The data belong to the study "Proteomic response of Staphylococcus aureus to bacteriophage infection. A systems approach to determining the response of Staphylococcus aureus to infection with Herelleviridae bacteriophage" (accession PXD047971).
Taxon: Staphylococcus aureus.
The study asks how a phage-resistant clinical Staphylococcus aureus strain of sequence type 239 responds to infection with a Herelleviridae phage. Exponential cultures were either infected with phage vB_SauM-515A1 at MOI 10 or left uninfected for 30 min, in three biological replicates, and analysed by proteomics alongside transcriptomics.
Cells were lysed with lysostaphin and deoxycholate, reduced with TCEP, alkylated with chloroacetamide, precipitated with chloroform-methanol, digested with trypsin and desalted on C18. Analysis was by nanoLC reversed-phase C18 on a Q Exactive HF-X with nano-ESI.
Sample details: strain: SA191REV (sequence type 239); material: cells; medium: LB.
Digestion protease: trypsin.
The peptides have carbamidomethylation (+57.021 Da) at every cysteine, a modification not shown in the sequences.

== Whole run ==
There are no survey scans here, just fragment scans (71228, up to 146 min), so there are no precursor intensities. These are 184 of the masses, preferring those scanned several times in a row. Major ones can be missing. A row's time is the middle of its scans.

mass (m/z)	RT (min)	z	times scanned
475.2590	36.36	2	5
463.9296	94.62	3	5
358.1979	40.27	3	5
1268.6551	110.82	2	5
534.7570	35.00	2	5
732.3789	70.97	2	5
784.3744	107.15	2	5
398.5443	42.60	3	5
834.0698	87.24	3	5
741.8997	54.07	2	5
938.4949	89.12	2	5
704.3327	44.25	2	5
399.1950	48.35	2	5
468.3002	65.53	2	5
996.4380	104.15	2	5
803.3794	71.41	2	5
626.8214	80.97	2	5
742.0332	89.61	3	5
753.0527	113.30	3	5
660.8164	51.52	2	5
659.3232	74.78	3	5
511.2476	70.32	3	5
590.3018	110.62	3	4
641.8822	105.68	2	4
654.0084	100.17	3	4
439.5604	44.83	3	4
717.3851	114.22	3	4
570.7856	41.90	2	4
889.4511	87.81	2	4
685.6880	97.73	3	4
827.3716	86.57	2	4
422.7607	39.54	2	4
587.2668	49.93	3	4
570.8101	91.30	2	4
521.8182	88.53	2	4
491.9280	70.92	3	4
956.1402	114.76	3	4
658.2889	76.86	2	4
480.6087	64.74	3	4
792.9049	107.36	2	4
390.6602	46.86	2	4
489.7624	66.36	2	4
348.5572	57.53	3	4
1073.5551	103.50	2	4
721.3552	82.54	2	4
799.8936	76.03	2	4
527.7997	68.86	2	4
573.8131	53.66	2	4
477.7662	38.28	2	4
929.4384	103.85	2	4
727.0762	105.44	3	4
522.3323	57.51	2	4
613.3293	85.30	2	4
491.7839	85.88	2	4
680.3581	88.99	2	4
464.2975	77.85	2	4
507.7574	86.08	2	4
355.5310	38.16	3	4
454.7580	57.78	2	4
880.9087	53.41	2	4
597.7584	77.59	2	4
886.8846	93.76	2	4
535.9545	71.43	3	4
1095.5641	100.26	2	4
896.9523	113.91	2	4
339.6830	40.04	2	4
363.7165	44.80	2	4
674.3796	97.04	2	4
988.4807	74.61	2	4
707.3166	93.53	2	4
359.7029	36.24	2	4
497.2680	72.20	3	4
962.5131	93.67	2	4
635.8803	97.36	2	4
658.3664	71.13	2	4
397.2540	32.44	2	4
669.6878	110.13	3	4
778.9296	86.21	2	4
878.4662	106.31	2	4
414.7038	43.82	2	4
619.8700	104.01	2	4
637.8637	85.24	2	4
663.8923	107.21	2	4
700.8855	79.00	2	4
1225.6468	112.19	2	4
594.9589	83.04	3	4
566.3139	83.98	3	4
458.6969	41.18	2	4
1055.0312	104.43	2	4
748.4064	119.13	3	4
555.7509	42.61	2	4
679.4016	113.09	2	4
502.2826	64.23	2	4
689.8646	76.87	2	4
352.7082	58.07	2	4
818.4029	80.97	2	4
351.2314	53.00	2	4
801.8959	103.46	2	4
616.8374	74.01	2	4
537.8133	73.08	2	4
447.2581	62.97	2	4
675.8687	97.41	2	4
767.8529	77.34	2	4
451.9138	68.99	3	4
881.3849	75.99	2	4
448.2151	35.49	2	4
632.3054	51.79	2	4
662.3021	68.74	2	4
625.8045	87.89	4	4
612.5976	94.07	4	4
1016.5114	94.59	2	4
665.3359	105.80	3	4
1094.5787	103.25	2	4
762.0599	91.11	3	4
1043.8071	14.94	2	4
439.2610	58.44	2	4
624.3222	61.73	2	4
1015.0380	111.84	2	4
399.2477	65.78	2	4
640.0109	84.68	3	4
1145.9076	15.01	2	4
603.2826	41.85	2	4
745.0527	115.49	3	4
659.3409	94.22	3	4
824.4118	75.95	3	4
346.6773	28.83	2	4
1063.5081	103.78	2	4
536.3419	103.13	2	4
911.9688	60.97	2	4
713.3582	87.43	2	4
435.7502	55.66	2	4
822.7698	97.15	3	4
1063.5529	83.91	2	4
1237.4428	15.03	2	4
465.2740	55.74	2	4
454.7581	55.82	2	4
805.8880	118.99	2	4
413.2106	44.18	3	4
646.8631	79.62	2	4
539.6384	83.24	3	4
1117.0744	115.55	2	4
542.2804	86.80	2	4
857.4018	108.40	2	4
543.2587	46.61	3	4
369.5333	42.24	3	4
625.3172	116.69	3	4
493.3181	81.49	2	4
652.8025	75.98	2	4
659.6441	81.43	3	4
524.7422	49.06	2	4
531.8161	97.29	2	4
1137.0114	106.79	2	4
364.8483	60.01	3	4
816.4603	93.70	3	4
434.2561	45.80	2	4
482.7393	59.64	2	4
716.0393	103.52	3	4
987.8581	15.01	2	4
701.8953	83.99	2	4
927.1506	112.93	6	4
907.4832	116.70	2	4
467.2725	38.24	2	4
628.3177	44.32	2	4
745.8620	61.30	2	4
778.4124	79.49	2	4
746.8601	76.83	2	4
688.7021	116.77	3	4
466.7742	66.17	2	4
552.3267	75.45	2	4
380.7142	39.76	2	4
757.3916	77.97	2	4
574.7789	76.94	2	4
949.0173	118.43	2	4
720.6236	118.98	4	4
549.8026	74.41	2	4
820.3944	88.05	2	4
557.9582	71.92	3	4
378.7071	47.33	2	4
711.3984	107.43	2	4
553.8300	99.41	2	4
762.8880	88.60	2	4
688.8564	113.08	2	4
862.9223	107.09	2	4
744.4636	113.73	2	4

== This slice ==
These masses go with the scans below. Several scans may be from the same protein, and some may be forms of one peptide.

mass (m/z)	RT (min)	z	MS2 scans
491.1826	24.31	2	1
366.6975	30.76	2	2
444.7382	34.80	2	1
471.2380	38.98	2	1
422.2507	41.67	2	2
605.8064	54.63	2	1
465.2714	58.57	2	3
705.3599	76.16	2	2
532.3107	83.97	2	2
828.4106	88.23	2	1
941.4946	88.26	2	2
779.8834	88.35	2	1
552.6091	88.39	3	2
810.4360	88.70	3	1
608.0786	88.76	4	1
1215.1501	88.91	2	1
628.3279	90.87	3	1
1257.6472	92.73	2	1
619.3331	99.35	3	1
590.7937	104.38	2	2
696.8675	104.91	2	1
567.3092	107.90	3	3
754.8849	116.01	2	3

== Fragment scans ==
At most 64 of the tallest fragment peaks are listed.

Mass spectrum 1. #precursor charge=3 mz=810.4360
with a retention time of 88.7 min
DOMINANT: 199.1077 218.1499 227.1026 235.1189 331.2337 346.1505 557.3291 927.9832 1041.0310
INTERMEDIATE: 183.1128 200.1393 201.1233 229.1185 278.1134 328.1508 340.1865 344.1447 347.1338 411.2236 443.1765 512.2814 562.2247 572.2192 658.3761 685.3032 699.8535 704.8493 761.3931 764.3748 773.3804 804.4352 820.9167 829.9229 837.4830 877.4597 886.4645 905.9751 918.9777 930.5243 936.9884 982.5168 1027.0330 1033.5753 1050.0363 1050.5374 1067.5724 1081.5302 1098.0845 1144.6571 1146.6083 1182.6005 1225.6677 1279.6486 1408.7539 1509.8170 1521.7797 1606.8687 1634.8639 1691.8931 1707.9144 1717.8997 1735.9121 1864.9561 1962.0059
Hits:
  HPETDEIIIRPDELITPEIAK [very strong]
Source protein: DNA-directed RNA polymerase subunit beta' (rpoC, P60284)
Peak annotations: {"235.12": "b2", "227.10": "int. PE", "346.15": "b3-18", "218.15": "y2", "199.11": "int. TP", "557.33": "y5", "1041.03": "b18-18^2", "331.23": "y3", "927.98": "b16-18^2", "340.19": "int. PEI", "328.15": "int. PET", "820.92": "b14-18^2", "877.46": "b15-18^2", "829.92": "b14^2", "699.85": "b12-18^2", "1098.08": "y19^2", "658.38": "y6", "764.37": "b13-18^2", "804.44": "precursor-18^3", "886.46": "b15^2", "1033.58": "y18^2", "572.22": "int. PETDE", "1050.54": "b18^2 iso1", "200.14": "y2-18", "411.22": "int. PEIA", "936.99": "b16^2", "201.12": "y2-17", "443.18": "int. PETD", "773.38": "b13^2", "685.30": "int. PETDEI", "562.22": "b5-18", "1050.04": "b18^2", "1225.67": "y11"}

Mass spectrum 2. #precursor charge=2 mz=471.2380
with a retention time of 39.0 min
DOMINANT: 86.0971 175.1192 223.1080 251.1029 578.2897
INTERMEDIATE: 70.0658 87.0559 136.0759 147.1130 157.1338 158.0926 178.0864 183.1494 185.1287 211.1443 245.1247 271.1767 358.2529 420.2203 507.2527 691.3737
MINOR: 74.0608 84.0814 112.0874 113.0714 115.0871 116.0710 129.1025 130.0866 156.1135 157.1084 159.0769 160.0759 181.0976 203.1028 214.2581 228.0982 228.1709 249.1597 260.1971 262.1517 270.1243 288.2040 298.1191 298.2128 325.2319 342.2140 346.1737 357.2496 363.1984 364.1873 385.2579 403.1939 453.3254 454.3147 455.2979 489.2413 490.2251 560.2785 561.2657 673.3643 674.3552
Hits:
  SYLASGTSR [very strong]
Source protein: DNA-directed RNA polymerase subunit beta' (rpoC, P60284)
Peak annotations: {"223.11": "a2", "86.10": "imm L/I", "578.29": "y6", "175.12": "y1", "251.10": "b2", "691.37": "y7", "507.25": "y5", "136.08": "imm Y", "185.13": "int. LA", "158.09": "y1-17", "157.13": "int. LA-28", "420.22": "y4", "245.12": "y2-17", "364.19": "b3", "112.09": "imm R-17", "560.28": "y6-18", "403.19": "y4-17", "346.17": "b3-18", "262.15": "y2", "490.23": "y5-17", "673.36": "y7-18", "489.24": "y5-18", "157.11": "y1-18", "159.08": "int. AS", "561.27": "b6-18", "74.06": "imm T", "363.20": "y3"}

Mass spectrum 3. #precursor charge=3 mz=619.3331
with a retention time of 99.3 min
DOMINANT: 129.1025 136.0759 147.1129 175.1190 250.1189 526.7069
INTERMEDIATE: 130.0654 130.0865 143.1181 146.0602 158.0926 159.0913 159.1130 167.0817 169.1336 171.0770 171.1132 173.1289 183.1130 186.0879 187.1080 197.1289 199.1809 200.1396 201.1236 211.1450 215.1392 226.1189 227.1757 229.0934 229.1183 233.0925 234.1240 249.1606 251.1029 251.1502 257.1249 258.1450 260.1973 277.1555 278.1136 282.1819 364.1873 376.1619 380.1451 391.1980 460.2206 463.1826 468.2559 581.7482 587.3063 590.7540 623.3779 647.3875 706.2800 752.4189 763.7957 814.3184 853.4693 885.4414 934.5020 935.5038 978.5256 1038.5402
Hits:
  NYLSVAGLNATESYLLK [very strong]
Source protein: DNA-directed RNA polymerase subunit beta' (rpoC, P60284)
Peak annotations: {"136.08": "imm Y", "250.12": "a2", "147.11": "y1", "129.10": "y1-18", "278.11": "b2", "853.47": "y7", "260.20": "y2", "130.09": "y1-17", "391.20": "b3", "623.38": "y5", "752.42": "y6", "364.19": "int. YLS", "1038.54": "y9", "460.22": "b4-18", "258.15": "int. SVA", "380.15": "int. ESY"}

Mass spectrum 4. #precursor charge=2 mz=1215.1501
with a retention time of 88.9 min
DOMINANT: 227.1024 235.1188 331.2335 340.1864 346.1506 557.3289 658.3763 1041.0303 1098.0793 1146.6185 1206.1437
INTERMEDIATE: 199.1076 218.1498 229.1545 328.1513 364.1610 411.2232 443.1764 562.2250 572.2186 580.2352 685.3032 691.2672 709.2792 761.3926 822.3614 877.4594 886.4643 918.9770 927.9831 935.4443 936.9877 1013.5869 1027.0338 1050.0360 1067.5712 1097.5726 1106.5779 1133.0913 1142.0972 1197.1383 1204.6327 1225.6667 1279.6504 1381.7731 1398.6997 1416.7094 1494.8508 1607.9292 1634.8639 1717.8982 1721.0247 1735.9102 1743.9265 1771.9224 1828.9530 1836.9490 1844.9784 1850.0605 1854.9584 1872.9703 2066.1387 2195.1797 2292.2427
Same neutral mass as scan 1, at another charge and at about the same time. Shared peaks include scan 1's b15^2, b16^2, b18^2, y2, y3, y5, y6 and y11.
Hits:
  HPETDEIIIRPDELITPEIAK [very strong]
Source protein: DNA-directed RNA polymerase subunit beta' (rpoC, P60284)
Peak annotations: {"235.12": "b2", "557.33": "y5", "346.15": "b3-18", "1206.14": "precursor-18^2", "227.10": "int. PE", "1146.62": "y20^2", "1041.03": "b18-18^2", "658.38": "y6", "331.23": "y3", "340.19": "int. PEI", "1098.08": "b19-18^2 iso1", "1416.71": "b12", "218.15": "y2", "1854.96": "b16-18", "1050.04": "b18^2", "562.23": "b5-18", "2066.14": "y18", "1142.10": "b20^2", "199.11": "int. TP", "328.15": "int. PET", "1133.09": "b20-18^2", "927.98": "b16-18^2", "1850.06": "y16", "411.22": "int. PEIA", "1013.59": "y9", "1097.57": "b19-18^2", "2195.18": "y19", "1771.92": "b15", "1607.93": "y14", "580.24": "b5", "936.99": "b16^2", "1225.67": "y11", "1106.58": "b19^2", "1743.93": "a15", "443.18": "int. PETD", "1381.77": "y12", "1872.97": "b16", "685.30": "int. PETDEI", "572.22": "int. PETDE", "1494.85": "y13", "822.36": "b7", "691.27": "b6-18", "935.44": "b8", "1204.63": "b10", "364.16": "b3", "877.46": "b15-18^2", "1844.98": "a16", "1721.02": "y15", "886.46": "b15^2", "709.28": "b6", "1398.70": "b12-18", "2292.24": "y20"}

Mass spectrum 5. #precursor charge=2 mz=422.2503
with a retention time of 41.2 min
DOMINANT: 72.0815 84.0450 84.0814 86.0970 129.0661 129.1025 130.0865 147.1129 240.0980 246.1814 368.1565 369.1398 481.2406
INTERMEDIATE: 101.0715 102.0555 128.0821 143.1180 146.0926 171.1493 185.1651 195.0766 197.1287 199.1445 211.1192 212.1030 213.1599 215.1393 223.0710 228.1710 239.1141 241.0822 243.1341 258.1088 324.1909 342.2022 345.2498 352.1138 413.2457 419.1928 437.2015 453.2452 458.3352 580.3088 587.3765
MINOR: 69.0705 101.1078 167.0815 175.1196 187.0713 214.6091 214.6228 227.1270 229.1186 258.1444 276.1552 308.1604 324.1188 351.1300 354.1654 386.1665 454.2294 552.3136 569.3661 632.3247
Hits:
  QQEIVVK [very strong]
Source protein: DNA-directed RNA polymerase subunit beta' (rpoC, P60284)
Peak annotations: {"72.08": "imm V", "147.11": "y1", "84.05": "imm E-18", "130.09": "y1-17", "129.10": "y1-18", "86.10": "imm L/I", "84.08": "imm K-17", "246.18": "y2", "240.10": "b2-17", "481.24": "b4-18", "369.14": "b3-17", "368.16": "b3-18", "345.25": "y3", "580.31": "b5-18", "239.11": "b2-18", "101.07": "a1", "185.17": "int. IV-28", "243.13": "int. EI", "171.15": "int. VV-28", "258.11": "int. QE", "215.14": "int. EI-28", "228.17": "y2-18", "342.20": "int. EIV", "102.06": "imm E", "213.16": "int. IV", "458.34": "y4", "587.38": "y5", "413.25": "precursor-18^2", "199.14": "int. VV", "324.19": "int. EIV-18", "569.37": "y5-18", "386.17": "b3", "101.11": "imm K"}

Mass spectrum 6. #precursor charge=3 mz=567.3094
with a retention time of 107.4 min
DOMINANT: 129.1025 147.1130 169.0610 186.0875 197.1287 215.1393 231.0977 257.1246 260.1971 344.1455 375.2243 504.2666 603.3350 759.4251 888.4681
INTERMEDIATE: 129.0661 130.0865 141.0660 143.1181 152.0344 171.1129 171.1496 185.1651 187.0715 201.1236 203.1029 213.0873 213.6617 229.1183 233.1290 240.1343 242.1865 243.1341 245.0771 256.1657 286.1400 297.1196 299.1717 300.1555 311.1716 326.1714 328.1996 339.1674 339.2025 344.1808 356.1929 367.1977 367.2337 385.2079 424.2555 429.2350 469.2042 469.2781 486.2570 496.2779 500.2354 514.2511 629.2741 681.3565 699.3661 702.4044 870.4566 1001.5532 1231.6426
Hits:
  GQAVITEIEGVVEDIK [very strong]
Source protein: DNA-directed RNA polymerase subunit beta' (rpoC, P60284)
Peak annotations: {"186.09": "b2", "759.43": "y7", "260.20": "y2", "603.34": "y5", "257.12": "b3", "344.15": "int. VED", "169.06": "b2-17", "504.27": "y4", "129.10": "y1-18", "147.11": "y1", "888.47": "y8", "375.22": "y3", "231.10": "int. TE", "215.14": "int. IT", "197.13": "int. IT-18", "356.19": "b4", "229.12": "int. VE", "344.18": "int. ITE", "171.11": "int. AV", "326.17": "int. ITE-18", "143.12": "int. AV-28", "486.26": "y4-18", "130.09": "y1-17", "870.46": "y8-18", "201.12": "int. VE-28", "243.13": "int. EI", "286.14": "int. EGV", "256.17": "int. GVV", "187.07": "int. EG", "702.40": "y6", "385.21": "int. EGVV", "1001.55": "y9", "203.10": "int. TE-28", "245.08": "int. ED", "681.36": "b7-18", "300.16": "int. IEG", "213.09": "int. TE-18", "328.20": "a4", "699.37": "b7", "242.19": "y2-18", "339.17": "b4-17", "469.28": "b5", "299.17": "int. QAV", "1231.64": "y11"}

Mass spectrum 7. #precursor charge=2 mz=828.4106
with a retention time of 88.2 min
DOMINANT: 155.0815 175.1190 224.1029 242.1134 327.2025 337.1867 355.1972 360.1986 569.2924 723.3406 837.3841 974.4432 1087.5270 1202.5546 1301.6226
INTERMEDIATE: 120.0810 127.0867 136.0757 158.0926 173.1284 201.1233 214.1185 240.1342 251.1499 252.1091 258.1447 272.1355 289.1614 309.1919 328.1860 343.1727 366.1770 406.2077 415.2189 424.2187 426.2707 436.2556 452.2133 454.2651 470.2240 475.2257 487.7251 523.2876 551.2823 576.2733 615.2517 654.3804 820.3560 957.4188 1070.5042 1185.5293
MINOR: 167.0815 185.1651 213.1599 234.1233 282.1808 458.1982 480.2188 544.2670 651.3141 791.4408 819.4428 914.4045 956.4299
Hits:
  PGSLVDIHNFTDANR [very strong]
Source protein: DNA-directed RNA polymerase subunit beta' (rpoC, P60284)
Peak annotations: {"974.44": "y8", "242.11": "b3", "360.20": "y3", "1202.55": "y10", "837.38": "y7", "327.20": "a4", "355.20": "b4", "569.29": "b6", "1087.53": "y9", "155.08": "b2", "337.19": "b4-18", "224.10": "b3-18", "723.34": "y6", "175.12": "y1", "1301.62": "y11", "454.27": "b5", "576.27": "y5", "426.27": "a5", "201.12": "int. SL", "551.28": "b6-18", "487.73": "y8^2", "173.13": "int. SL-28", "475.23": "y4", "957.42": "y8-17", "252.11": "int. HN", "820.36": "y7-17", "240.13": "int. GSL-18", "251.15": "int. IH", "1185.53": "y10-17", "120.08": "imm F", "272.14": "y2-17", "366.18": "int. DIH", "328.19": "int. LVD", "214.12": "a3", "158.09": "y1-17", "436.26": "b5-18", "127.09": "a2", "258.14": "int. GSL", "415.22": "int. SLVD", "289.16": "y2", "1070.50": "y9-17", "343.17": "y3-17", "819.44": "b8", "791.44": "a8", "480.22": "int. DIHN", "458.20": "y4-17", "544.27": "y9^2", "185.17": "int. LV-28", "956.43": "y8-18", "651.31": "y11^2", "213.16": "int. LV"}

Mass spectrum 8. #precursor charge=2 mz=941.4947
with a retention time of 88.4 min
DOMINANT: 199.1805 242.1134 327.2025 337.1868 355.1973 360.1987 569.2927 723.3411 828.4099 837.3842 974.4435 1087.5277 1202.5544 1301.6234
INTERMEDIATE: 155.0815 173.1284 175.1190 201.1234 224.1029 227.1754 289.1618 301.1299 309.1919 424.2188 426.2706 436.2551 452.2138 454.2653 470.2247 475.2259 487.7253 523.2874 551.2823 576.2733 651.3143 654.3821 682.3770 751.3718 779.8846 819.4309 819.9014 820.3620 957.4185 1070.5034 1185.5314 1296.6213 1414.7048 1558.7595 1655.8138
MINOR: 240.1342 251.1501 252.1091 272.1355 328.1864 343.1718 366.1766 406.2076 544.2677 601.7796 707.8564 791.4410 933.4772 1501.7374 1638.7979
Relative to scan 7, the neutral mass is about 226.17 Da heavier. Shared peaks include scan 7's y7, y8, y8^2, y9, y9^2, y10, y11 and y11^2.
Hits:
  LLPGSLVDIHNFTDANR [very strong]
Source protein: DNA-directed RNA polymerase subunit beta' (rpoC, P60284)
Peak annotations: {"974.44": "y8", "1202.55": "y10", "360.20": "y3", "837.38": "y7", "1087.53": "y9", "242.11": "int. PGS", "569.29": "int. PGSLVD", "828.41": "y15^2", "355.20": "int. LPGS", "1301.62": "y11", "199.18": "a2", "723.34": "y6", "1655.81": "y15", "224.10": "int. PGS-18", "155.08": "int. PG", "454.27": "int. PGSLV", "576.27": "y5", "175.12": "y1", "487.73": "y8^2", "475.23": "y4", "819.90": "y15-17^2", "201.12": "int. SL", "173.13": "int. SL-28", "1558.76": "y14", "957.42": "y8-17", "1185.53": "y10-17", "1414.70": "y12", "227.18": "b2", "820.36": "y7-17", "779.88": "y14^2", "289.16": "y2", "1070.50": "y9-17", "751.37": "y13^2", "651.31": "y11^2", "251.15": "int. IH", "252.11": "int. HN", "544.27": "y9^2", "328.19": "int. LVD", "1501.74": "y13", "707.86": "y12^2", "272.14": "y2-17", "601.78": "y10^2", "366.18": "int. DIH", "1638.80": "y15-17", "343.17": "y3-17"}

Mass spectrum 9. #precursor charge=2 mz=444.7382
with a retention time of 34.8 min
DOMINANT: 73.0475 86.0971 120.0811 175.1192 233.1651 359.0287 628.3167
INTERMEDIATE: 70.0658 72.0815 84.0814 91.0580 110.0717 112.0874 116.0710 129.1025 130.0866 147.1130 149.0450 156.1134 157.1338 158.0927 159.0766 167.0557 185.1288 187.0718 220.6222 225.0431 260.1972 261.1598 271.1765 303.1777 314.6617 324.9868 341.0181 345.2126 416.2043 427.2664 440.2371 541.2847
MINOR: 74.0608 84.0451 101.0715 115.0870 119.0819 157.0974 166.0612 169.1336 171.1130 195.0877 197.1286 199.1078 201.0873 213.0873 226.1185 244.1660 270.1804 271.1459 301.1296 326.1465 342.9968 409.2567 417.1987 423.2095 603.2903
Hits:
  FISTHGAR [very strong]
Source protein: DNA-directed RNA polymerase subunit beta' (rpoC, P60284)
Peak annotations: {"86.10": "imm L/I", "120.08": "imm F", "233.17": "a2", "175.12": "y1", "628.32": "y6", "110.07": "imm H", "303.18": "y3", "440.24": "y4", "220.62": "y4^2", "158.09": "y1-17", "541.28": "y5", "261.16": "b2", "314.66": "y6^2", "112.09": "imm R-17", "74.06": "imm T", "195.09": "int. HG", "423.21": "y4-17", "326.15": "int. STH", "271.15": "y5^2"}

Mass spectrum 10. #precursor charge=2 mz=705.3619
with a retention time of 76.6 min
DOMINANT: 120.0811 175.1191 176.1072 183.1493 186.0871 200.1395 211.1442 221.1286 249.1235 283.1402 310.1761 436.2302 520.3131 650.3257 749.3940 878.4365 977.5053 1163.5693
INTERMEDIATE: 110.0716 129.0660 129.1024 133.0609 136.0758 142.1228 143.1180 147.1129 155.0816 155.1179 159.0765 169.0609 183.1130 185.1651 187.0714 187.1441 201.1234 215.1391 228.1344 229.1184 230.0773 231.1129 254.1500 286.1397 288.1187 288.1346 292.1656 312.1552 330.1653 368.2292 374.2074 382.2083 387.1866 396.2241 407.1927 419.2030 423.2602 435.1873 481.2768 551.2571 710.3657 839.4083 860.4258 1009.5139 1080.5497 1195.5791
Hits:
  ITDAGIEQMYIR [strong]
Source protein: DNA-directed RNA polymerase subunit beta' (rpoC, P60284)
Peak annotations: {"175.12": "y1", "136.08": "imm Y", "839.41": "y6", "1009.51": "y8", "187.14": "a2", "215.14": "b2", "1080.55": "y9", "710.37": "y5", "312.16": "b3-18", "1195.58": "y10", "330.17": "b3"}
Another precursor seems to contribute: FTGEVEVVDGGFR, 2+, precursor 706.35. Ions: b2 249.12, b4 435.19, y4 436.23, y5 551.26, y6 650.33, y7 749.39, y8 878.44, y9 977.51, y11 1163.57

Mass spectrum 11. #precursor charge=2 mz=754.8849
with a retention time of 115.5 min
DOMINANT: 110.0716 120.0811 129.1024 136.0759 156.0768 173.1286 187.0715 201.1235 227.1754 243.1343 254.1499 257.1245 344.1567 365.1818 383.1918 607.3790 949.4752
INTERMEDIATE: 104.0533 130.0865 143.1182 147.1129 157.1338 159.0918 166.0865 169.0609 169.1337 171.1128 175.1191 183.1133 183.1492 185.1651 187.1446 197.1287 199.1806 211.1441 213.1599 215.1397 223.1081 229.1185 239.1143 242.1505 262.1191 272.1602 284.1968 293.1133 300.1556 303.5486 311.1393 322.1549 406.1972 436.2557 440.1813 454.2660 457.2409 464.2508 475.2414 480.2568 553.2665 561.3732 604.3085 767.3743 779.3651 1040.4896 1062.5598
Hits:
  EGLTVLEYFISTH [very strong]
Source protein: DNA-directed RNA polymerase subunit beta' (rpoC, P60284)
Peak annotations: {"120.08": "imm F", "156.08": "y1", "110.07": "imm H", "136.08": "imm Y", "344.16": "y3", "383.19": "b4-18", "187.07": "b2", "257.12": "y2", "457.24": "y4", "169.06": "b2-18", "553.27": "int. LEYF", "272.16": "a3", "300.16": "b3", "440.18": "int. EYF", "239.11": "y2-18", "406.20": "int. LEY", "604.31": "y5", "767.37": "y6"}

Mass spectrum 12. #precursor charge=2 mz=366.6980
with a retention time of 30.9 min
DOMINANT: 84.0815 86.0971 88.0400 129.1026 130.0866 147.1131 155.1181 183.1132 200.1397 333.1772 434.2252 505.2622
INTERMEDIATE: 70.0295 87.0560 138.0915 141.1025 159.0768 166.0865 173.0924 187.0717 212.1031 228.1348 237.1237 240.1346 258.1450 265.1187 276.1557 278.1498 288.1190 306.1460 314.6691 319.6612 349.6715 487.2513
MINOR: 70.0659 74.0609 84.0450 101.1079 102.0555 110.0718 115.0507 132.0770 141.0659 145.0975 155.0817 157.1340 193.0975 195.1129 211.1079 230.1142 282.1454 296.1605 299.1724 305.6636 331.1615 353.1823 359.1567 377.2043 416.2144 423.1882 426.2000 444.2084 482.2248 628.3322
Hits:
  NLATGEK [very strong]
Source protein: DNA-directed RNA polymerase subunit beta' (rpoC, P60284)
Peak annotations: {"200.14": "a2", "86.10": "imm L/I", "147.11": "y1", "129.10": "y1-18", "505.26": "y5", "333.18": "y3", "84.08": "imm K-17", "434.23": "y4", "130.09": "y1-17", "87.06": "a1", "258.15": "y2-18", "212.10": "int. ATG-18", "228.13": "b2", "159.08": "int. TG", "276.16": "y2", "187.07": "int. GE", "173.09": "int. AT", "487.25": "y5-18", "288.12": "int. TGE", "102.06": "imm E", "145.10": "int. AT-28", "211.11": "b2-17", "359.16": "int. ATGE", "155.08": "int. AT-18", "416.21": "y4-18", "74.06": "imm T", "84.05": "imm E-18", "299.17": "b3", "101.11": "imm K", "141.07": "int. TG-18", "282.15": "b3-17", "230.11": "int. ATG"}

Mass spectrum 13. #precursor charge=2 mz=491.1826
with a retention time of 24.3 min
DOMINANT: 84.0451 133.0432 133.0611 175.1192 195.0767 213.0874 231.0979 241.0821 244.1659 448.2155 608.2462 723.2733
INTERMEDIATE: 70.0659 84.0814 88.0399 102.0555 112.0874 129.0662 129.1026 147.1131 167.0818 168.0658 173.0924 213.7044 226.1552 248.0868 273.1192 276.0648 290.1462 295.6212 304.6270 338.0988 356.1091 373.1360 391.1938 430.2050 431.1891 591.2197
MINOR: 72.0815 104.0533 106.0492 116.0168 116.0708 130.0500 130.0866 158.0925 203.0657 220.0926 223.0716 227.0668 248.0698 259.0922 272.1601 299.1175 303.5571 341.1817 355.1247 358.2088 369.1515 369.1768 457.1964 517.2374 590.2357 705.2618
Hits:
  EEDCGTDR [very strong]
Source protein: DNA-directed RNA polymerase subunit beta' (rpoC, P60284)
Peak annotations: {"448.22": "y4", "175.12": "y1", "84.05": "imm E-18", "241.08": "b2-18", "608.25": "y5", "723.27": "y6", "133.04": "imm C(cam)", "231.10": "a2", "102.06": "a1", "391.19": "y3", "290.15": "y2", "356.11": "b3-18", "88.04": "imm D", "430.21": "y4-18", "304.63": "y5^2", "273.12": "y2-17", "276.06": "int. DC", "591.22": "y5-17", "295.62": "y5-18^2", "112.09": "imm R-17", "431.19": "y4-17", "248.07": "int. DC-28", "259.09": "b2", "158.09": "y1-17", "590.24": "y5-18", "705.26": "y6-18"}

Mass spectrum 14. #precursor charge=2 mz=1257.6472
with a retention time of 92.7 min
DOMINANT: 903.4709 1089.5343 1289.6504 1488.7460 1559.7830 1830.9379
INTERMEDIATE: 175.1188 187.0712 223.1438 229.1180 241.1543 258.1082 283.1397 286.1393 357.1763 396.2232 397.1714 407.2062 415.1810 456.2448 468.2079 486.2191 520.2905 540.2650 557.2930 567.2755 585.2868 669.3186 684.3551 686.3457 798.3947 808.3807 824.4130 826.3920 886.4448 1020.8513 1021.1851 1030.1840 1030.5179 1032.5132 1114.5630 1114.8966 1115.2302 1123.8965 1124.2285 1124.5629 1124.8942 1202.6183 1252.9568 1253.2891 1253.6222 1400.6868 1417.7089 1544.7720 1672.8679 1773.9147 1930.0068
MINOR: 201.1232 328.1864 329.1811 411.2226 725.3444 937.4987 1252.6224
Hits:
  VEVGEAVGTIAAQSIGEPGTQLTMR [very strong]
Source protein: DNA-directed RNA polymerase subunit beta' (rpoC, P60284)
Peak annotations: {"903.47": "y8", "1089.53": "y10", "1559.78": "y15", "1830.94": "y18", "1289.65": "y12", "1488.75": "y14", "585.29": "b6", "1417.71": "y13", "258.11": "int. GEA", "357.18": "int. VGEA", "1202.62": "y11", "229.12": "b2", "1672.87": "y16", "886.44": "y8-17", "286.14": "int. EVG", "824.41": "b9-18", "1400.69": "y13-17", "567.28": "b6-18", "1032.51": "y9", "684.36": "b7", "187.07": "int. GE", "557.29": "a6", "1930.01": "y19", "175.12": "y1", "1773.91": "y17", "520.29": "y4", "407.21": "y3", "415.18": "int. EVGE", "201.12": "a2", "937.50": "b10-18", "328.19": "b3", "329.18": "int. QSI"}

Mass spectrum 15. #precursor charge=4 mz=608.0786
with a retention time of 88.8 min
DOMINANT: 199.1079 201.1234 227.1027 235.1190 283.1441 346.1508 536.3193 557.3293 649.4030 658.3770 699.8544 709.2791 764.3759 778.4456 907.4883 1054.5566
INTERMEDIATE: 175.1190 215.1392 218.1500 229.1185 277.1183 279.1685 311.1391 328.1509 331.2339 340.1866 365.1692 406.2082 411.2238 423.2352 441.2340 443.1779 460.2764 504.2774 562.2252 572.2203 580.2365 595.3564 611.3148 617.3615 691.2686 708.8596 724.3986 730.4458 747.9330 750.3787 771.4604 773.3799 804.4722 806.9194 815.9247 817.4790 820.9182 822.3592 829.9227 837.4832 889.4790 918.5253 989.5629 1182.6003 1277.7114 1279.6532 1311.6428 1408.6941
The same neutral mass as scan 4, in a different charge state and at about the same time. Recurring here: that scan's b2, b5, b6, b7, y2, y3, y5 and y6.
Hits:
  HPETDEIIIRPDELITPEIAK [very strong]
Source protein: DNA-directed RNA polymerase subunit beta' (rpoC, P60284)
Peak annotations: {"557.33": "y5", "235.12": "b2", "227.10": "int. PE", "658.38": "y6", "764.38": "b13-18^2", "346.15": "b3-18", "201.12": "y2-17", "199.11": "int. TP", "709.28": "b6", "699.85": "b12-18^2", "773.38": "b13^2", "218.15": "y2", "340.19": "int. PEI", "328.15": "int. PET", "331.23": "y3", "691.27": "b6-18", "820.92": "b14-18^2", "562.23": "b5-18", "617.36": "y16^3", "829.92": "b14^2", "771.46": "y7", "822.36": "b7", "279.17": "y5^2", "411.22": "int. PEIA", "441.23": "int. ITPE", "215.14": "int. IT", "580.24": "b5", "460.28": "y4", "572.22": "int. PETDE", "443.18": "int. PETD", "804.47": "y14^2", "708.86": "b12^2", "747.93": "y13^2"}

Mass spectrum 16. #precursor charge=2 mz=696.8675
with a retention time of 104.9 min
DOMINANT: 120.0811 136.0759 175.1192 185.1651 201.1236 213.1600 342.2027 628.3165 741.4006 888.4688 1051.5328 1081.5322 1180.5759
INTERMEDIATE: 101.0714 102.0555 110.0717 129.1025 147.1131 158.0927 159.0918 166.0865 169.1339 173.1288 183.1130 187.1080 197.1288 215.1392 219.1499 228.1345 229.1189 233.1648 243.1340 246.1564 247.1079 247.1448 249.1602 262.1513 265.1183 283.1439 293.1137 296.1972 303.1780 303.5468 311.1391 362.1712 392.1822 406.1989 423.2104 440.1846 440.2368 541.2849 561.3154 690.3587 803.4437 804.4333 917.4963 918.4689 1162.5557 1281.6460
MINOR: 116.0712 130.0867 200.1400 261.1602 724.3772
Against scan 9, the neutral mass is about 504.26 Da heavier. Shared peaks include that scan's y1, y3, y4, y5 and y6.
Hits:
  VLEYFISTHGAR [very strong]
Source protein: DNA-directed RNA polymerase subunit beta' (rpoC, P60284)
Peak annotations: {"185.17": "a2", "213.16": "b2", "628.32": "y6", "120.08": "imm F", "136.08": "imm Y", "888.47": "y8", "741.40": "y7", "1051.53": "y9", "1180.58": "y10", "201.12": "int. IS", "175.12": "y1", "342.20": "b3", "110.07": "imm H", "243.13": "int. LE", "265.12": "int. EY-28", "293.11": "int. EY", "283.14": "int. YF-28", "541.28": "y5", "440.24": "y4", "173.13": "int. IS-28", "311.14": "int. YF", "303.18": "y3", "215.14": "int. LE-28", "233.16": "int. FI-28", "246.16": "y2", "183.11": "int. IS-18", "440.18": "int. EYF", "406.20": "int. LEY", "423.21": "y4-17", "102.06": "imm E", "1162.56": "y10-18", "158.09": "y1-17", "724.38": "y7-17", "261.16": "int. FI"}

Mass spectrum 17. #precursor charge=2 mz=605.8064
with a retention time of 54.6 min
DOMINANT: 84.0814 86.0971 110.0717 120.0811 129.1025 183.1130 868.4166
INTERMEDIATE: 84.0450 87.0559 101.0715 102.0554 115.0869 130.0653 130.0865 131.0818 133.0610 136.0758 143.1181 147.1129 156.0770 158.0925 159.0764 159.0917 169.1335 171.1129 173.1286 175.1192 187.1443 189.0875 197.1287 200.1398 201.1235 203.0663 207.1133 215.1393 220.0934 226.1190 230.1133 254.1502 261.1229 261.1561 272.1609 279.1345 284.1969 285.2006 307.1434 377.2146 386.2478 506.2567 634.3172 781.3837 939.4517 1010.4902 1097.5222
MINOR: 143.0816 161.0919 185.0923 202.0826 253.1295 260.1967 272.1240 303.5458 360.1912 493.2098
Hits:
  LSAASFQETTR [very strong]
Source protein: DNA-directed RNA polymerase subunit beta' (rpoC, P60284)
Peak annotations: {"86.10": "imm L/I", "183.11": "b2-18", "120.08": "imm F", "868.42": "y7", "254.15": "b3-18", "175.12": "y1", "173.13": "a2", "201.12": "b2", "939.45": "y8", "1010.49": "y9", "781.38": "y6", "634.32": "y5", "1097.52": "y10", "159.08": "int. SA", "101.07": "imm Q", "84.05": "imm E-18", "506.26": "y4", "377.21": "y3", "131.08": "int. SA-28", "272.16": "b3", "230.11": "int. SAA", "102.06": "imm E", "115.09": "int. AA-28", "158.09": "y1-17", "360.19": "y3-17", "143.08": "int. AA"}

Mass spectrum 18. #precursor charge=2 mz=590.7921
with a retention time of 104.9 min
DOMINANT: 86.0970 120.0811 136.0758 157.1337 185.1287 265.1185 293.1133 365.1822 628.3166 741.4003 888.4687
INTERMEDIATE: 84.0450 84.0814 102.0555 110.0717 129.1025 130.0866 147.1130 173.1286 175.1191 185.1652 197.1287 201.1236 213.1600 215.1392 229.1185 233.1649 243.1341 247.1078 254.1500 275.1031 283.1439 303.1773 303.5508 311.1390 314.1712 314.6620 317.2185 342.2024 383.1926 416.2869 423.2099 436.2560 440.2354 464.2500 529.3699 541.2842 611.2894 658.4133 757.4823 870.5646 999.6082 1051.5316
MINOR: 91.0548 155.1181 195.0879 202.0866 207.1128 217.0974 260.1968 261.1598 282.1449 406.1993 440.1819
Compared with scan 16, the neutral mass is about 212.15 Da lighter. Recurring here: that scan's y1, y3, y4, y5, y6, y7, y8 and y9.
Hits:
  EYFISTHGAR [very strong]
Source protein: DNA-directed RNA polymerase subunit beta' (rpoC, P60284)
Peak annotations: {"86.10": "imm L/I", "628.32": "y6", "120.08": "imm F", "265.12": "a2", "741.40": "y7", "136.08": "imm Y", "888.47": "y8", "293.11": "b2", "541.28": "y5", "233.16": "int. FI-28", "175.12": "y1", "440.24": "y4", "110.07": "imm H", "303.18": "y3", "173.13": "int. IS-28", "283.14": "int. YF-28", "102.06": "a1", "275.10": "b2-18", "201.12": "int. IS", "1051.53": "y9", "311.14": "int. YF", "423.21": "y4-17", "314.66": "y6^2", "84.05": "imm E-18", "611.29": "y6-17", "261.16": "int. FI", "440.18": "b3", "195.09": "int. HG"}

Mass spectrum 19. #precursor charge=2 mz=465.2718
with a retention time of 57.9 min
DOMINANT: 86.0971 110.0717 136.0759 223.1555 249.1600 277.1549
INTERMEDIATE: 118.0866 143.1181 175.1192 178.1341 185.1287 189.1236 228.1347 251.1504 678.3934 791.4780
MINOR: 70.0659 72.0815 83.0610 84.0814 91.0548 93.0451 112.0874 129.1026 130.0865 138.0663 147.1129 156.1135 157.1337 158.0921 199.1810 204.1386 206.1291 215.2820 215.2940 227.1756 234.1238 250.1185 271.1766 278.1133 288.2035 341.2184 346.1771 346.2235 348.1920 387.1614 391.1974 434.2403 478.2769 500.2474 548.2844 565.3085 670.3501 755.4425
Hits:
  HLLNYLR via the M+1 peak [strong]
Source protein: Small ribosomal subunit protein uS15 (rpsO, Q99UJ9)
Peak annotations: {"249.16": "int. YL-28", "136.08": "imm Y", "110.07": "imm H", "86.10": "imm L/I", "277.15": "int. YL", "223.16": "a2", "678.39": "y5", "175.12": "y1", "251.15": "b2", "791.48": "y6", "228.13": "int. LN", "346.22": "b3-18", "391.20": "int. LNY", "341.22": "int. LLN", "565.31": "y4", "271.18": "y2-17", "158.09": "y1-17", "434.24": "y3-17", "278.11": "int. NY", "250.12": "int. NY-28", "548.28": "y4-17", "112.09": "imm R-17", "227.18": "int. LL", "288.20": "y2", "199.18": "int. LL-28", "478.28": "b4"}

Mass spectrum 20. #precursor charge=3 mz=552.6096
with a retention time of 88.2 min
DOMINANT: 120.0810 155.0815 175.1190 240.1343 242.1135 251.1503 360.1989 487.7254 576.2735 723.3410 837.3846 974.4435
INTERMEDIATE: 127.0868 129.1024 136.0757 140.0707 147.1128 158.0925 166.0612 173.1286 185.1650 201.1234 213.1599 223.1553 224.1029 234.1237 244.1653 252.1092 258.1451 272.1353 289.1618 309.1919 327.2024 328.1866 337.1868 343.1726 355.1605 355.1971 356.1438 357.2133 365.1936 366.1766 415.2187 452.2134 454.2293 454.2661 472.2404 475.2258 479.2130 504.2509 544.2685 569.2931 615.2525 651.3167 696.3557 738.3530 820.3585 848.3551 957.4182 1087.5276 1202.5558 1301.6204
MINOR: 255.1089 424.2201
Same neutral mass as scan 7, at another charge and at about the same time. Shared peaks include that scan's y7, y8, y8^2, y9, y9^2, y10, y11 and y11^2.
Hits:
  PGSLVDIHNFTDANR [very strong]
Source protein: DNA-directed RNA polymerase subunit beta' (rpoC, P60284)
Peak annotations: {"837.38": "y7", "360.20": "y3", "723.34": "y6", "974.44": "y8", "155.08": "b2", "242.11": "b3", "240.13": "int. GSL-18", "487.73": "y8^2", "576.27": "y5", "175.12": "y1", "120.08": "imm F", "251.15": "int. IH", "127.09": "a2", "173.13": "int. SL-28", "201.12": "int. SL", "820.36": "y7-17", "252.11": "int. HN", "569.29": "b6", "1202.56": "y10", "224.10": "b3-18", "475.23": "y4", "327.20": "a4", "355.20": "b4", "1087.53": "y9", "258.15": "int. GSL", "328.19": "int. LVD", "337.19": "b4-18", "957.42": "y8-17", "479.21": "y8-17^2", "272.14": "y2-17", "185.17": "int. LV-28", "454.27": "b5", "158.09": "y1-17", "415.22": "int. SLVD", "651.32": "y11^2", "366.18": "int. DIH", "343.17": "y3-17", "223.16": "int. IH-28", "365.19": "int. IHN", "544.27": "y9^2", "1301.62": "y11", "289.16": "y2", "357.21": "int. GSLV", "213.16": "int. LV", "472.24": "y12^3"}

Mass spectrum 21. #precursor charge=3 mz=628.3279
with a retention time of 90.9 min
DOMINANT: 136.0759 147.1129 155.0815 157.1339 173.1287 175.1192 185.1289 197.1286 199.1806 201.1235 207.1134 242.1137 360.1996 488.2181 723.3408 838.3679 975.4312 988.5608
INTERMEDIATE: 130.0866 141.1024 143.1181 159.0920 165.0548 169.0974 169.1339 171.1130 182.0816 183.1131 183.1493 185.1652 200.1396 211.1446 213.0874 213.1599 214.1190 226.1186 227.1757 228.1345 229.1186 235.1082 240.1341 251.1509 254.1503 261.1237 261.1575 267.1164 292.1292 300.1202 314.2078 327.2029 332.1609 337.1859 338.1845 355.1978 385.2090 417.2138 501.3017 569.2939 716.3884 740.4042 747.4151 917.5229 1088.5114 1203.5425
Against scan 8, this peptide measures about 0.99 Da heavier. Recurring here: that scan's b2, y1, y3 and y6. Shifted by that mass, divided by the ion's charge: that scan's y7 to 838.37, y8 to 975.43, y8^2 to 488.22, y9 to 1088.51, y10 to 1203.54.
Hits:
  LLPGSLVDIHN[Deamidated]FTDANR [very strong]
Source protein: DNA-directed RNA polymerase subunit beta' (rpoC, P60284)
Peak annotations: {"175.12": "y1", "199.18": "a2", "838.37": "y7", "360.20": "y3", "723.34": "y6", "975.43": "y8", "242.11": "int. PGS", "488.22": "y8^2", "1203.54": "y10", "569.29": "int. PGSLVD", "355.20": "int. LPGS", "1088.51": "y9", "227.18": "b2"}

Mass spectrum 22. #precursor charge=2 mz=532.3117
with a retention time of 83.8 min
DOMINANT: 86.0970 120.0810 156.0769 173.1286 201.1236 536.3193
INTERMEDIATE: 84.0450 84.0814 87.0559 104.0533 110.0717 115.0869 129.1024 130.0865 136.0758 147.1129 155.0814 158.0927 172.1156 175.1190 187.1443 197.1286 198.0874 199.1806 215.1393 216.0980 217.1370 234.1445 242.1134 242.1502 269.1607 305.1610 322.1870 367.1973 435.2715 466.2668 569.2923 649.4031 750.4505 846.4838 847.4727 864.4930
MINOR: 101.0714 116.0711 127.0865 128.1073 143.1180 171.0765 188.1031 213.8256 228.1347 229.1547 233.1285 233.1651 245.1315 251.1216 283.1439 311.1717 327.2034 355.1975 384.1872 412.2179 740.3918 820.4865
Compared with scan 8, this peptide measures about 818.37 Da lighter. Moved by the same mass: scan 8's y8 to 156.08 (y1 here), y9 to 269.16 (y2 here), y10 to 384.19 (y3 here), y14 to 740.39 (y7 here).
Hits:
  LLPGSLVDIH [weak]
Source protein: DNA-directed RNA polymerase subunit beta' (rpoC, P60284), if the peptide is right
Peak annotations: {"86.10": "imm L/I", "156.08": "y1", "110.07": "imm H", "199.18": "a2", "269.16": "y2", "569.29": "int. PGSLVD", "242.11": "int. PGS", "384.19": "y3", "355.20": "int. LPGS", "740.39": "y7"}

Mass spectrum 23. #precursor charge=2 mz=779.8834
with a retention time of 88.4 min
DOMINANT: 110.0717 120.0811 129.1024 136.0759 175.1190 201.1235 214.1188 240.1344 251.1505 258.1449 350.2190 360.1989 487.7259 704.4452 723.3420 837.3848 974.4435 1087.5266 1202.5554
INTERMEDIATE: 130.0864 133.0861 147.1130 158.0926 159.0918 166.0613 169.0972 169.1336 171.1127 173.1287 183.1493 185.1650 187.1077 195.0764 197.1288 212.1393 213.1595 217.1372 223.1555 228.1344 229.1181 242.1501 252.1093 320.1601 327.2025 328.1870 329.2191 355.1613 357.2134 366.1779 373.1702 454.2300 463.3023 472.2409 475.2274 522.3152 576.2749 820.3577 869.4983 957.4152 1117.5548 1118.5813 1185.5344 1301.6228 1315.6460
Relative to scan 7, the neutral mass is about 97.05 Da lighter. Shared peaks include that scan's y5, y6, y7, y8, y8^2, y9, y10 and y11. Shifted by that mass: scan 7's b4 to 258.14 (b3 here), b5 to 357.21 (b4 here), b6 to 472.24 (b5 here).
Hits:
  GSLVDIHNFTDANR [very strong]
Source protein: DNA-directed RNA polymerase subunit beta' (rpoC, P60284)
Peak annotations: {"110.07": "imm H", "837.38": "y7", "360.20": "y3", "240.13": "b3-18", "974.44": "y8", "258.14": "b3", "175.12": "y1", "1202.56": "y10", "723.34": "y6", "487.73": "y8^2", "201.12": "int. SL", "120.08": "imm F", "1087.53": "y9", "251.15": "int. IH", "576.27": "y5", "173.13": "int. SL-28", "185.17": "int. LV-28", "820.36": "y7-17", "252.11": "int. HN", "328.19": "int. LVD", "472.24": "b5", "454.23": "b5-18", "213.16": "int. LV", "475.23": "y4", "366.18": "int. DIH", "957.42": "y8-17", "158.09": "y1-17", "229.12": "int. DI", "329.22": "a4", "357.21": "b4", "223.16": "int. IH-28", "1301.62": "y11", "1185.53": "y10-17"}

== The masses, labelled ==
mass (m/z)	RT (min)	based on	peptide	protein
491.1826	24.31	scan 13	EEDCGTDR	rpoC
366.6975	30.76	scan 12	NLATGEK	rpoC
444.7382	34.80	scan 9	FISTHGAR	rpoC
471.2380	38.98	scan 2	SYLASGTSR	rpoC
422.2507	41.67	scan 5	QQEIVVK	rpoC
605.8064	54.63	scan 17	LSAASFQETTR	rpoC
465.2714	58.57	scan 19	HLLNYLR via the M+1 peak	rpsO
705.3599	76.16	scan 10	ITDAGIEQMYIR	rpoC
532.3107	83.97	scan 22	LLPGSLVDIH (uncertain)	rpoC, if the peptide is right
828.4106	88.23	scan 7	PGSLVDIHNFTDANR	rpoC
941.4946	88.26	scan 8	LLPGSLVDIHNFTDANR	rpoC
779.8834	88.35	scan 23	GSLVDIHNFTDANR	rpoC
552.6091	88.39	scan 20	PGSLVDIHNFTDANR	rpoC
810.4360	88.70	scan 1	HPETDEIIIRPDELITPEIAK	rpoC
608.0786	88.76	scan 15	HPETDEIIIRPDELITPEIAK	rpoC
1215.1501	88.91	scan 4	HPETDEIIIRPDELITPEIAK	rpoC
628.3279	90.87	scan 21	LLPGSLVDIHN[Deamidated]FTDANR	rpoC
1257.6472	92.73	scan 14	VEVGEAVGTIAAQSIGEPGTQLTMR	rpoC
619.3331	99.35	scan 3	NYLSVAGLNATESYLLK	rpoC
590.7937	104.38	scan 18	EYFISTHGAR	rpoC
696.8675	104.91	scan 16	VLEYFISTHGAR	rpoC
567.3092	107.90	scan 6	GQAVITEIEGVVEDIK	rpoC
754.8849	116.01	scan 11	EGLTVLEYFISTH	rpoC

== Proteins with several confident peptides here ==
- Scans 1, 2, 3, 4, 5, 6, 7, 8, 9, 10, 11, 12, 13, 14, 15, 16, 17, 18, 20, 21 and 23: 17 peptides of DNA-directed RNA polymerase subunit beta' (rpoC, P60284). These scans cover residues 773-788, 819-826, 858-878, 880-891, 910-941, 971-986, 992-998, 1005-1013, 1037-1053, 1092-1108 and 1138-1148 of its 1207 residues. Scan 22 may belong here too.